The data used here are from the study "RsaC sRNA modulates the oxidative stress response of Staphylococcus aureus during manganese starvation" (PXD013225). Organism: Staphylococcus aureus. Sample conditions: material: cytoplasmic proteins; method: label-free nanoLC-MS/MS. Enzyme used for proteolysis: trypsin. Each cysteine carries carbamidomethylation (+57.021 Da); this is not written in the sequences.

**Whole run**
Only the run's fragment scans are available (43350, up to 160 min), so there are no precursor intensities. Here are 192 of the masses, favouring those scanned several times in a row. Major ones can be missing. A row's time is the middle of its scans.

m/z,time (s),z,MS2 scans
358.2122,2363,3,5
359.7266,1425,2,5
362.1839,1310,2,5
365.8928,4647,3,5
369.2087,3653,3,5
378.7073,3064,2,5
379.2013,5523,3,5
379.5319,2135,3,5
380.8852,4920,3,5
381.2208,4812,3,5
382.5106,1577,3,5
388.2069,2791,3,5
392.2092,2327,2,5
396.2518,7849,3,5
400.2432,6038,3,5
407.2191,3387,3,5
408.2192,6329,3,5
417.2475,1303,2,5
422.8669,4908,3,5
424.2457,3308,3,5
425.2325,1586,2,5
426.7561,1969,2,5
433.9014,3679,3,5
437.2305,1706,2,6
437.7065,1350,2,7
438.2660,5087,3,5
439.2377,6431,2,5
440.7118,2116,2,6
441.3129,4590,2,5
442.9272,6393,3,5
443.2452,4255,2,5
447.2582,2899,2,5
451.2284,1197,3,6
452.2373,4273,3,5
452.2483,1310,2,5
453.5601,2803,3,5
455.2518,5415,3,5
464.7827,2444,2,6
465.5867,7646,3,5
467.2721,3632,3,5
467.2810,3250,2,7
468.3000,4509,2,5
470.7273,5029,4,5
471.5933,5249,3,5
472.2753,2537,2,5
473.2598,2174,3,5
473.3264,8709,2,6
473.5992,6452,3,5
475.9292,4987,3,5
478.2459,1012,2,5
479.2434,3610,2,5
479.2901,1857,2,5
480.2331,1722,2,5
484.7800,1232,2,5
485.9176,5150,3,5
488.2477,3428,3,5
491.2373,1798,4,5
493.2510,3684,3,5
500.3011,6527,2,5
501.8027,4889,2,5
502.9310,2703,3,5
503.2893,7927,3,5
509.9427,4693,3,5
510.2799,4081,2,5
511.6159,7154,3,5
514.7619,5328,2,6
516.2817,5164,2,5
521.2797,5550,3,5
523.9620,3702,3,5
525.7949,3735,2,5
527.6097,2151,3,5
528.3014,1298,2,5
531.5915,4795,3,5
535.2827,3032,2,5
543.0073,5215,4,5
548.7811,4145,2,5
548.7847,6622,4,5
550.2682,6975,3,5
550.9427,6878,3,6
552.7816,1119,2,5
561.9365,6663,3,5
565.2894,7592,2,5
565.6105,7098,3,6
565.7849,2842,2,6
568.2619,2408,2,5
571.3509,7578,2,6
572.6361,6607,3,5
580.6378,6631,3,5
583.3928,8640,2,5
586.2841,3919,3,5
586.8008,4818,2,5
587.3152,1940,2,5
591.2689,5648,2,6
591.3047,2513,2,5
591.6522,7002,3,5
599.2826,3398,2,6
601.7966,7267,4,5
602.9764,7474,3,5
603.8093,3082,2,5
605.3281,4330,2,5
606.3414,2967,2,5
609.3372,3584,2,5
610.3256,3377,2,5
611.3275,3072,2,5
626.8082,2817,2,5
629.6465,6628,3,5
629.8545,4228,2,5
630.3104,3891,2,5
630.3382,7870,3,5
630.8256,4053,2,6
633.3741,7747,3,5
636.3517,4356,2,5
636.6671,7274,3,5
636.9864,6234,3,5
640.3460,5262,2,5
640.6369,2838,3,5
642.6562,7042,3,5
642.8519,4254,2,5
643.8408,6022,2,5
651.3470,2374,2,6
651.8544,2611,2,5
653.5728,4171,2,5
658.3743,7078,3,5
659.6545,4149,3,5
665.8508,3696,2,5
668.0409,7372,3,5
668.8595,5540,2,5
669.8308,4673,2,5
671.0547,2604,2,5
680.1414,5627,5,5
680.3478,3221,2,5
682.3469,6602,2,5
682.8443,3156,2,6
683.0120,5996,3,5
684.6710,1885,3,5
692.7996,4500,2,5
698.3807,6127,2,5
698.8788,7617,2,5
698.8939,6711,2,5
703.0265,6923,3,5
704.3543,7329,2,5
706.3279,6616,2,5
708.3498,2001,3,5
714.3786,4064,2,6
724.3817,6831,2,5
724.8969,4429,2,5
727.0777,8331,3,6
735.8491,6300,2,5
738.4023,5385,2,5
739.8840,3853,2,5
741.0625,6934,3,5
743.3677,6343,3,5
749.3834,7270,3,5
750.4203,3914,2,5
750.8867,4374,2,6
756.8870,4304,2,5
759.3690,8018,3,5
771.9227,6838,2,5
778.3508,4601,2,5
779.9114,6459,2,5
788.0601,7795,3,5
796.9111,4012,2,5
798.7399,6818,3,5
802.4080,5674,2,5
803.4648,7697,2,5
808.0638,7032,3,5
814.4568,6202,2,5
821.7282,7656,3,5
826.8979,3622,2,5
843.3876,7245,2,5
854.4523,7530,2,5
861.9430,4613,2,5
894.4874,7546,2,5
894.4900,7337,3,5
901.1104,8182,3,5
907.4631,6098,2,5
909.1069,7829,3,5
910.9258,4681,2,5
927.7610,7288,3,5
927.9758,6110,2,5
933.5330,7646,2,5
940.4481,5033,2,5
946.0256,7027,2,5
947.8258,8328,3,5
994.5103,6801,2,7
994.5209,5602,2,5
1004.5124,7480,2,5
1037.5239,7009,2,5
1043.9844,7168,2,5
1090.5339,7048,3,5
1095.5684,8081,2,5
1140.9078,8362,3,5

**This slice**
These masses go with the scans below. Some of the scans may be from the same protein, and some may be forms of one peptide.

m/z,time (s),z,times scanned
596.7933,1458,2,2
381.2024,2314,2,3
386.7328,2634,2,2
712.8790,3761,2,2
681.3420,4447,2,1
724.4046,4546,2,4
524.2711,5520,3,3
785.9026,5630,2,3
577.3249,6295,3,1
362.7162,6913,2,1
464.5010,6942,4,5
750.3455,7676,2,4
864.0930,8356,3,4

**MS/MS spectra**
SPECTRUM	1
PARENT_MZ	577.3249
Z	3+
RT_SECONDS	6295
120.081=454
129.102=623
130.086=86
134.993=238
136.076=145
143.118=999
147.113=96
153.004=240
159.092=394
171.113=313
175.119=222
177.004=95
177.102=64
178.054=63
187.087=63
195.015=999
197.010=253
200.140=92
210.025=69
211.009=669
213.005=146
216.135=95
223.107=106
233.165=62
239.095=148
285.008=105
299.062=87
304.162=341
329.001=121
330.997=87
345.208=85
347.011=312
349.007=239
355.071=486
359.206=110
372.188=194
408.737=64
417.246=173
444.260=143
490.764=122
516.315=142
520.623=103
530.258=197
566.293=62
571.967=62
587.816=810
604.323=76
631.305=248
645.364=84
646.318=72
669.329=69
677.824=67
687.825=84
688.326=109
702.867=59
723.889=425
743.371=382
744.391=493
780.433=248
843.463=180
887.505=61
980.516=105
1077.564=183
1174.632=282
Putative peptide: GIIGSKPPHVLTPEER, 99%
What each peak is: a2 (143.118); y10^2 (587.816); y6 (744.391); y13^2 (723.889); y2 (304.162); b2 (171.113); y10 (1174.632); y5 (631.305); y14^2 (780.433); y1 (175.119); y4 (530.258); y9 (1077.564); y7 (843.463); b9^2 (444.260); y8^2 (490.764); y8 (980.516); y14^3 (520.623); b9 (887.505)

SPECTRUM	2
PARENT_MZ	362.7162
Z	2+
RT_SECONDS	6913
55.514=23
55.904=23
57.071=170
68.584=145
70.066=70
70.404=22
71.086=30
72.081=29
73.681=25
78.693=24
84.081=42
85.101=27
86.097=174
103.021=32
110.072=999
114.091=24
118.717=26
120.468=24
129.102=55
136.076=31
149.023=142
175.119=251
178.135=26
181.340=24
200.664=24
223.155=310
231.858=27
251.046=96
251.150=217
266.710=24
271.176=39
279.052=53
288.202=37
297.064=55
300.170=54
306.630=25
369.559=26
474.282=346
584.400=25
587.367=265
Putative peptide: unidentified

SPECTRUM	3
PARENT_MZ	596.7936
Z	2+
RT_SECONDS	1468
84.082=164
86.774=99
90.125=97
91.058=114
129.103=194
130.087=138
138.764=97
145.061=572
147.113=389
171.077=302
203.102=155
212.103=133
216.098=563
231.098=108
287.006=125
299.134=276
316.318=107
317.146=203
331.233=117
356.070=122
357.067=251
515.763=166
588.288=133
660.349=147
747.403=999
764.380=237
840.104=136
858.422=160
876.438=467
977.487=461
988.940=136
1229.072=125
Putative peptide: SGATESNNTAIK, 99%
What each peak is: y7 (747.403); b2 (145.061); b3 (216.098); y8 (876.438); y9 (977.487); y1 (147.113); b4-H2O (299.134); b4 (317.146); y1-H2O (129.103); y10-H2O^2 (515.763); immonium K-NH3 (84.082); y8-H2O (858.422); int TE-CO (203.102); y1-NH3 (130.087); precursor-NH3^2 (588.288); y3 (331.233); int TE (231.098)

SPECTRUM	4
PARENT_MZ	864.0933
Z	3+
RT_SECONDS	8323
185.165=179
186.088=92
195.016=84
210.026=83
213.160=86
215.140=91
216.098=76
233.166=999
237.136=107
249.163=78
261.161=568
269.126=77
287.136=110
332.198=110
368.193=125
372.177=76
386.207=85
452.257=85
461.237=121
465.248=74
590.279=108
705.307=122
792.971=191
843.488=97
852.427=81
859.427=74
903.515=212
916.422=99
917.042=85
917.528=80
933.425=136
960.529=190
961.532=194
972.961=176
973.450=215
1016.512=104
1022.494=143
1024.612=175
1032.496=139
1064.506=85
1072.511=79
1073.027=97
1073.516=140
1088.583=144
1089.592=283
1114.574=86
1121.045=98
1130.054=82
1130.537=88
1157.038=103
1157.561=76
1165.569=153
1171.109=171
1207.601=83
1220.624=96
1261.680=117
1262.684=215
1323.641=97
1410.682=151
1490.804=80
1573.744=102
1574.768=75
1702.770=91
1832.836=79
Putative peptide: LFANTVIEEYSYKVLDDEKENA, 99%
What each peak is: a2 (233.166); b2 (261.161); int VI-CO (185.165); y16^2 (972.961); y20^2 (1165.569); y12 (1410.682); y17^2 (1022.494); y9 (1032.496); y8 (933.425); y6 (705.307); y4 (461.237); b3 (332.198); int ANT (287.136); y5 (590.279); y20-NH3^2 (1157.038); y13 (1573.744); y15^2 (916.422); b19-NH3^2 (1121.045); y18^2 (1073.027); y11 (1323.641); y2-H2O (186.088); y14 (1702.770); int VI (213.160); y18-NH3^2 (1064.506); int ANTV (386.207); y19^2 (1130.054); int ANT-H2O (269.126); int IEE (372.177); int NT (216.098)

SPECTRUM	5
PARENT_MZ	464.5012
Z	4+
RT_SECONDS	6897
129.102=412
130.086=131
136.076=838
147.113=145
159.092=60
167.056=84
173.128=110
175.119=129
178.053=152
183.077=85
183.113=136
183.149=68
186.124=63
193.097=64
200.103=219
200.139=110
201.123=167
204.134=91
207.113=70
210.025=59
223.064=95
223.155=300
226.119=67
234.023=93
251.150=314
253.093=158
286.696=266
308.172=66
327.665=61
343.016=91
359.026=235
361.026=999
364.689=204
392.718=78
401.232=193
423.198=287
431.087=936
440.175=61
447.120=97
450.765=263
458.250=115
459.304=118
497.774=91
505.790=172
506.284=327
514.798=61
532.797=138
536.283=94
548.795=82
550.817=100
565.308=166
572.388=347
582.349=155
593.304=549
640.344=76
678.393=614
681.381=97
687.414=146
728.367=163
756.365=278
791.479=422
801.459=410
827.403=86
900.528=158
Putative peptide: AVHDLGYAQVNDIRVGK, 99%
What each peak is: immonium Y (136.076); b6 (593.304); y1-H2O (129.102); y7 (801.459); y5 (572.388); y9-NH3^2 (506.284); b4 (423.198); b7 (756.365); y5^2 (286.696); y8^2 (450.765); y7^2 (401.232); y9-H2O^2 (505.790); a6 (565.308); a7 (728.367); y8 (900.528); y6 (687.414); y1 (147.113); y1-NH3 (130.086); y4 (459.304); b5 (536.283); y2 (204.134); b8 (827.403); y7-NH3^2 (392.718); b3 (308.172); y2-H2O (186.124); y9^2 (514.798)

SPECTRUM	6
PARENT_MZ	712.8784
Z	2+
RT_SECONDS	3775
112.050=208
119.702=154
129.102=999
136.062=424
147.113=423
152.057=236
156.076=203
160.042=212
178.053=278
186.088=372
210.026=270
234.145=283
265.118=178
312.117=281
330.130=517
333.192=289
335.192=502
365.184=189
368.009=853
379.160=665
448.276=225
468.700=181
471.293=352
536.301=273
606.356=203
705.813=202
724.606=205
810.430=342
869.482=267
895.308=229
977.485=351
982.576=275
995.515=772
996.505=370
Putative peptide: ANEQLGNHIITSK, 99%
What each peak is: y1-H2O (129.102); y3 (335.192); y1 (147.113); b2 (186.088); b9 (977.485); y2 (234.145); y9 (982.576); y8 (869.482); y4 (448.276)

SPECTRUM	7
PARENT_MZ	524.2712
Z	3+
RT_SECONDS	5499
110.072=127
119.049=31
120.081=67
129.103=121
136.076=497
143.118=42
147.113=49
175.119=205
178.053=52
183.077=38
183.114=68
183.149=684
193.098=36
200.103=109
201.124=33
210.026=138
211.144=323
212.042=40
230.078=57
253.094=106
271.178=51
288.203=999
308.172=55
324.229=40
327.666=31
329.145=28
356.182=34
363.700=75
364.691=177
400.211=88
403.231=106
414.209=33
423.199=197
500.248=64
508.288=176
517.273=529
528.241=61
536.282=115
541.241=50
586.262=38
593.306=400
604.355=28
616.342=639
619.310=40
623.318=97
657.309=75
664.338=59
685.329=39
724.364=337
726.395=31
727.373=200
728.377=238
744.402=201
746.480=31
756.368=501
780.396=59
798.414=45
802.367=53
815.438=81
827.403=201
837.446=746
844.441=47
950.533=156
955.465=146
Against scan 5, this peptide measures about 284.18 Da lighter. The peaks in common include scan 5's b3, b4, b5, b6, b7 and b8. Moved by the same mass: scan 5's y4 to 175.119 (y1 here), y5 to 288.203 (y2 here), y6 to 403.231 (y3 here), y7 to 517.273 (y4 here), y8 to 616.342 (y5 here).
Putative peptide: AVHDLGYAQVNDIR, 99%
What each peak is: y2 (288.203); y5 (616.342); y4 (517.273); b7 (756.368); immonium Y (136.076); b6 (593.306); a7 (728.377); y1 (175.119); b8 (827.403); y6 (744.402); y6-NH3 (727.373); b4 (423.199); a5 (508.288); b9 (955.465); immonium H (110.072); b5 (536.282); int AQ (200.103); int HD (253.094); y3 (403.231); y11-H2O^2 (623.318); y7 (815.438); y6-H2O^2 (363.700); y4-NH3 (500.248); int ND (230.078); b3 (308.172); y2-NH3 (271.178); y7-NH3 (798.414); a2 (143.118); b8^2 (414.209); y6-H2O (726.395); int VND (329.145)

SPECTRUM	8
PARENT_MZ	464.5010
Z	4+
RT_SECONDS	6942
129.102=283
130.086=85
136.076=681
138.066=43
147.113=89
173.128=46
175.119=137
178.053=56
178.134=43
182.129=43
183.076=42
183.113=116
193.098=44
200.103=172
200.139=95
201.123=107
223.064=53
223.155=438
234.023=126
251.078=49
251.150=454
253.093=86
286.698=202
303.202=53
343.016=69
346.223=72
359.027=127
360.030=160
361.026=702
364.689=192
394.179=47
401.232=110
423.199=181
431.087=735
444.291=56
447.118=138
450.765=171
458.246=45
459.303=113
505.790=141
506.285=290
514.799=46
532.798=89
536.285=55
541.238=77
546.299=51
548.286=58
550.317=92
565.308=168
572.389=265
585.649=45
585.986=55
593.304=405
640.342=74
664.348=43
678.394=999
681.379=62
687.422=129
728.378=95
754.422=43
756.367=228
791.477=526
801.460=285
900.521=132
Same precursor as scan 5. Shared peaks include scan 5's y5, y5^2, y6, y7, y7^2, y8, y8^2 and y9^2.
Putative peptide: AVHDLGYAQVNDIRVGK, 99%
What each peak is: immonium Y (136.076); b6 (593.304); y9-NH3^2 (506.285); y7 (801.460); y1-H2O (129.102); y5 (572.389); b7 (756.367); y5^2 (286.698); b4 (423.199); y8^2 (450.765); a6 (565.308); y9-H2O^2 (505.790); y8 (900.521); y6 (687.422); y4 (459.303); y7^2 (401.232); y10^2 (550.317); y1 (147.113); y1-NH3 (130.086); b5 (536.285); y3 (303.202); y9^2 (514.799)

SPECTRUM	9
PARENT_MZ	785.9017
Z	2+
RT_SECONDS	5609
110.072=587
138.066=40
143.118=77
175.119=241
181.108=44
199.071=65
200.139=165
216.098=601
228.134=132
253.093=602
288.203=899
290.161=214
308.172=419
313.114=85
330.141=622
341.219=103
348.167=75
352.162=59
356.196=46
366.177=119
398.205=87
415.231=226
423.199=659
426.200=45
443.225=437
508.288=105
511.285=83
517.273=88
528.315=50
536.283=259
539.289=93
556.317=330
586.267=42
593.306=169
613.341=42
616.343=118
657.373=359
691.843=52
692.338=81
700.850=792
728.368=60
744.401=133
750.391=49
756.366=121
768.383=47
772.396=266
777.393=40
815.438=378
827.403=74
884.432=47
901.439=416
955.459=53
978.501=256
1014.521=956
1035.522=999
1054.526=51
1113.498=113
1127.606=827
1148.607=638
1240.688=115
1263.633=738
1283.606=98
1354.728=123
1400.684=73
The same neutral mass as scan 7, at another charge, but 2 min later. Recurring here: scan 7's b8, b9, y1, y2, y4, y5, y6 and y7.
Putative peptide: AVHDLGYAQVNDIR, 99%
What each peak is: y9 (1035.522); y2 (288.203); y12^2 (700.850); y11 (1263.633); b4 (423.199); y10 (1148.607); int HD (253.093); immonium H (110.072); b3 (308.172); y7 (815.438); b5 (536.283); y8 (978.501); y1 (175.119); b3-H2O (290.161); b6 (593.306); int QV-CO (200.139); y6 (744.401); int QV (228.134); b7 (756.366); int HDL (366.177); y5 (616.343); a5 (508.288); b12 (1283.606); y4 (517.273); y12-NH3^2 (692.338); a2 (143.118); b8 (827.403); y12 (1400.684); a7 (728.368); int VHD (352.162); b9 (955.459); y12-H2O^2 (691.843); b10 (1054.526); y13^2 (750.391); precursor-NH3^2 (777.393)
Probable second peptide in the scan: SQNIILEDTPQGVR/2 at m/z 785.42, with b2 (216.098); b3 (330.141); b4 (443.225); y5 (556.317); y6 (657.373); y7 (772.396); y8 (901.439); y9 (1014.521); y10 (1127.606); y11 (1240.688); y12 (1354.728)

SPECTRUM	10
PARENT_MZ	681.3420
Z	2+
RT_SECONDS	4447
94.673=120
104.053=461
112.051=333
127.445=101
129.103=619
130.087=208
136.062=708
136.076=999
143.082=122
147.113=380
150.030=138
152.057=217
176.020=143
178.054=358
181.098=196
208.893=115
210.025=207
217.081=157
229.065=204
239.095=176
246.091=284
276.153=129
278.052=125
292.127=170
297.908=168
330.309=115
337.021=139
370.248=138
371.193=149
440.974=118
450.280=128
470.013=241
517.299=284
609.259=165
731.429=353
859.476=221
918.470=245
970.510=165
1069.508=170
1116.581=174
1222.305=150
Putative peptide: MNEQQTIEQIK, 99%
What each peak is: y1-H2O (129.103); immonium M (104.053); y1 (147.113); y6 (731.429); y4 (517.299); b2 (246.091); y7 (859.476); y1-NH3 (130.087); b2-NH3 (229.065); y9 (1116.581); y8-NH3 (970.510); int IEQ (371.193); y3-H2O (370.248)

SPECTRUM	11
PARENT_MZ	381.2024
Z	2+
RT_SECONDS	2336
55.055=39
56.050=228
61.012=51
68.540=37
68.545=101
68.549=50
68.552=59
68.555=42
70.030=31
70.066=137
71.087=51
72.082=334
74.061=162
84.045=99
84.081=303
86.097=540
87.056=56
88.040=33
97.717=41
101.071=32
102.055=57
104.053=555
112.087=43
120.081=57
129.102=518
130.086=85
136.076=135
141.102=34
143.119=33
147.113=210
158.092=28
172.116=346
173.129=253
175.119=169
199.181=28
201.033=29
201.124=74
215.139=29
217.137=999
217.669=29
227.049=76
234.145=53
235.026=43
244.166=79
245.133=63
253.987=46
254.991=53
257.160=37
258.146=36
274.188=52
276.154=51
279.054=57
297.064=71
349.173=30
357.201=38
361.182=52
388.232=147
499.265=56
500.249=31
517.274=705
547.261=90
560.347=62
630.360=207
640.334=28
Putative peptide: MLVGGER, 90%
What each peak is: a2 (217.137); y5 (517.274); immonium M (104.053); immonium L/I (86.097); immonium V (72.082); y6 (630.360); y1 (175.119); immonium E-H2O (84.045); b2 (245.133); immonium E (102.055); y5-H2O (499.265); y3 (361.182); immonium R-NH3 (112.087); y5-NH3 (500.249); y1-NH3 (158.092)

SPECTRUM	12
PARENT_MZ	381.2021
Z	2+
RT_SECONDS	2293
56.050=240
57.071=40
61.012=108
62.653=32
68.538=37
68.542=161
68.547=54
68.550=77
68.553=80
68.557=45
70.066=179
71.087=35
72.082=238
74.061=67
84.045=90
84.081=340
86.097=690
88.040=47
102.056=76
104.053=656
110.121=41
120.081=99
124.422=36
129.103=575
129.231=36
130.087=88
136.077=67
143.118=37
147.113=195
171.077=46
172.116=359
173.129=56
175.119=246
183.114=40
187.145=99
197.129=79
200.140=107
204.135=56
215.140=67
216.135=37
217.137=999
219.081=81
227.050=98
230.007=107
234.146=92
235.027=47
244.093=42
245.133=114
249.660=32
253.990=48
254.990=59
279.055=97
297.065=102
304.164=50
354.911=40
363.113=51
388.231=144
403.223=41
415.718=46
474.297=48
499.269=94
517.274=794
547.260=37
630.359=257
Same precursor as scan 11. Recurring here: scan 11's b2, y1, y5 and y6.
Putative peptide: MLVGGER, 90%
What each peak is: a2 (217.137); y5 (517.274); immonium L/I (86.097); immonium M (104.053); y6 (630.359); y1 (175.119); immonium V (72.082); b2 (245.133); immonium E-H2O (84.045); immonium E (102.056); y2 (304.164); int GGE (244.093)

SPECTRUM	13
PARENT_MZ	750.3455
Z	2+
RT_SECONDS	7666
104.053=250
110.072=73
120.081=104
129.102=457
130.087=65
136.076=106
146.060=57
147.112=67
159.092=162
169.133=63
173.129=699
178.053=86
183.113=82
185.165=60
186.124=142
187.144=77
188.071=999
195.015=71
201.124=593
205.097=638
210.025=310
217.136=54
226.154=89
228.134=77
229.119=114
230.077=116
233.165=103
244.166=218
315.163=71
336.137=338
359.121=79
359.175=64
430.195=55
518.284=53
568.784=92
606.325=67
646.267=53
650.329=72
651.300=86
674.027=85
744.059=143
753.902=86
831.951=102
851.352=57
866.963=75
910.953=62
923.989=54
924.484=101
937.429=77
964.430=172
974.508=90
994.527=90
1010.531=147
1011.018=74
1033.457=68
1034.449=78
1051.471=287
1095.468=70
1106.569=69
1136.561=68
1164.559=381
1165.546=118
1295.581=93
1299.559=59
Putative peptide: SLNDESYKNIMW, 99%
What each peak is: a2 (173.129); y1 (205.097); b2 (201.124); b10 (1164.559); y2 (336.137); b9 (1051.471); immonium M (104.053); immonium W (159.092); int ND (230.077); immonium Y (136.076); b11 (1295.581); b2-H2O (183.113); int NDE (359.121); b9-NH3 (1034.449); int LN (228.134); b8 (937.429); b3 (315.163); a10 (1136.561); b9-H2O (1033.457); int NIM (359.175); y10 (1299.559); b4 (430.195); b6 (646.267)

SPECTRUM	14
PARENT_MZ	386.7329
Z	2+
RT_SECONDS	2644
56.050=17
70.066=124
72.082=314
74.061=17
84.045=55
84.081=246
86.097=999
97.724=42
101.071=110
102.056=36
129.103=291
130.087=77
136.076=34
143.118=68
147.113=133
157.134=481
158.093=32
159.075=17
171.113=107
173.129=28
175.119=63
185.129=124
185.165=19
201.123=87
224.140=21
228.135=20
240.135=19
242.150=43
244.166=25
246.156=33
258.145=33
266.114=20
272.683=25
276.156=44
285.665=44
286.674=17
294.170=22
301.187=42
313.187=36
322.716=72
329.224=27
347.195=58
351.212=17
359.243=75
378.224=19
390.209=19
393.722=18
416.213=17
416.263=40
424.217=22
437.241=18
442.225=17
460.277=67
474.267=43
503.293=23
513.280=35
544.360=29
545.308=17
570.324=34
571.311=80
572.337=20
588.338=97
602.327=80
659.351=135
Putative peptide: ALQLAEK, 99%
What each peak is: immonium L/I (86.097); a2 (157.134); y1-H2O (129.103); immonium K-NH3 (84.081); y1 (147.113); b2 (185.129); immonium Q (101.071); y5 (588.338); y5-NH3 (571.311); y1-NH3 (130.087); y4 (460.277); y3 (347.195); immonium E-H2O (84.045); y5-H2O^2 (285.665); y2 (276.156); int LQ (242.150); immonium E (102.056); b3 (313.187); y5-H2O (570.324); y2-H2O (258.145); precursor-NH3^2 (378.224); y6^2 (351.212)
Probable second peptide in the scan: LGGADIAR/2 at m/z 386.72, with b2 (171.113); y1 (175.119); b3 (228.135); y2 (246.156); y3 (359.243); y4 (474.267); y5 (545.308); y6 (602.327); y7 (659.351)

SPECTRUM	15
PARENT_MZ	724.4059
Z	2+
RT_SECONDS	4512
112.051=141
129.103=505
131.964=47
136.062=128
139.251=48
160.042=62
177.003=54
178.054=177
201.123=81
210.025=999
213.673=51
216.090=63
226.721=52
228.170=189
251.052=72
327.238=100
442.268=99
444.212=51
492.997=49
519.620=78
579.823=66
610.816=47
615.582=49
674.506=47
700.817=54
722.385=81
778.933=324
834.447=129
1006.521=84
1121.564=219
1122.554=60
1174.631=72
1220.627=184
Putative peptide: KVTITTDSGKEIR, 30%
What each peak is: b2 (228.170); y11 (1220.627); y9 (1006.521); y11^2 (610.816)

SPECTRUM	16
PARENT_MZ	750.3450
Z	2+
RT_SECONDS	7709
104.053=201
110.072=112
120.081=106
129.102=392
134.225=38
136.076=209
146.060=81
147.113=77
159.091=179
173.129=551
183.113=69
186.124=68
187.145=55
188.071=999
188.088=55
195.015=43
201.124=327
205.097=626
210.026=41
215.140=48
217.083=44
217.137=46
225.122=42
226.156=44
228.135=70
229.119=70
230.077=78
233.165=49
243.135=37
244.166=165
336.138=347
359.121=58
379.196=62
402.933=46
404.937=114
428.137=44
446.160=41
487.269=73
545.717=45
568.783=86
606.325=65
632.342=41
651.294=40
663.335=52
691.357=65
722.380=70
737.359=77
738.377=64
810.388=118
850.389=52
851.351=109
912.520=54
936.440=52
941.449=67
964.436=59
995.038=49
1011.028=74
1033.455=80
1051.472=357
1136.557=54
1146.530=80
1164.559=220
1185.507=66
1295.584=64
The same precursor as scan 13. Recurring here: that scan's b2, b9, b10, b11, y1 and y2.
Putative peptide: SLNDESYKNIMW, 99%
What each peak is: y1 (205.097); a2 (173.129); b9 (1051.472); y2 (336.138); b2 (201.124); b10 (1164.559); immonium Y (136.076); immonium M (104.053); immonium W (159.091); b9-H2O (1033.455); b10-H2O (1146.530); int ND (230.077); int KNIM (487.269); int LN (228.135); b2-H2O (183.113); y7 (941.449); y9 (1185.507); y5 (691.357); b11 (1295.584); int SYK (379.196); int NDE (359.121); a10 (1136.557); int ES (217.083)

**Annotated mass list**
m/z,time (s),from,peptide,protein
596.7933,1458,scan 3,SGATESNNTAIK,cysteine desulfurase (A0AAE2ZW58)
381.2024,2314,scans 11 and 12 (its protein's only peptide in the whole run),MLVGGER,BCCT family transporter (A0AB73JC56) (rests on one peptide)
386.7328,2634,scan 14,ALQLAEK,cysteine desulfurase (A0AAE2ZW58)
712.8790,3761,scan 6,ANEQLGNHIITSK,cysteine desulfurase (A0AAE2ZW58)
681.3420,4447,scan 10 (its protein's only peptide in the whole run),MNEQQTIEQIK,yfjT (rests on one peptide)
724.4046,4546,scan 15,KVTITTDSGKEIR (only a guess),"M42 family metallopeptidase (A0A7U4SWW2), if the peptide is right"
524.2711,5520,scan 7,AVHDLGYAQVNDIR,purS
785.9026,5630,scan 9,AVHDLGYAQVNDIR,purS
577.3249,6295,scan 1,GIIGSKPPHVLTPEER,M42 family metallopeptidase (A0A7U4SWW2)
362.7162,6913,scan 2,unknown,-
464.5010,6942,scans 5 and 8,AVHDLGYAQVNDIRVGK,purS
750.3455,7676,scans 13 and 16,SLNDESYKNIMW,M42 family metallopeptidase (A0A7U4SWW2)
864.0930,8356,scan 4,LFANTVIEEYSYKVLDDEKENA,purS

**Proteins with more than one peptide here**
- Scans 1, 13 and 16: 2 peptides of M42 family metallopeptidase (GQX37_11575, A0A7U4SWW2). These scans cover residues 112-127 and 347-358 of its 358 residues. Scan 15 may belong here too.
- Scans 3, 6 and 14: 3 peptides of cysteine desulfurase (E1948_03610, A0AAE2ZW58). These scans cover residues 68-79, 84-96 and 248-254 of its 380 residues.
- Scans 4, 5, 7, 8 and 9: 3 peptides of Phosphoribosylformylglycinamidine synthase subunit PurS (purS, A0A0H3JUS1). These scans cover residues 25-41 and 66-87 of its 87 residues.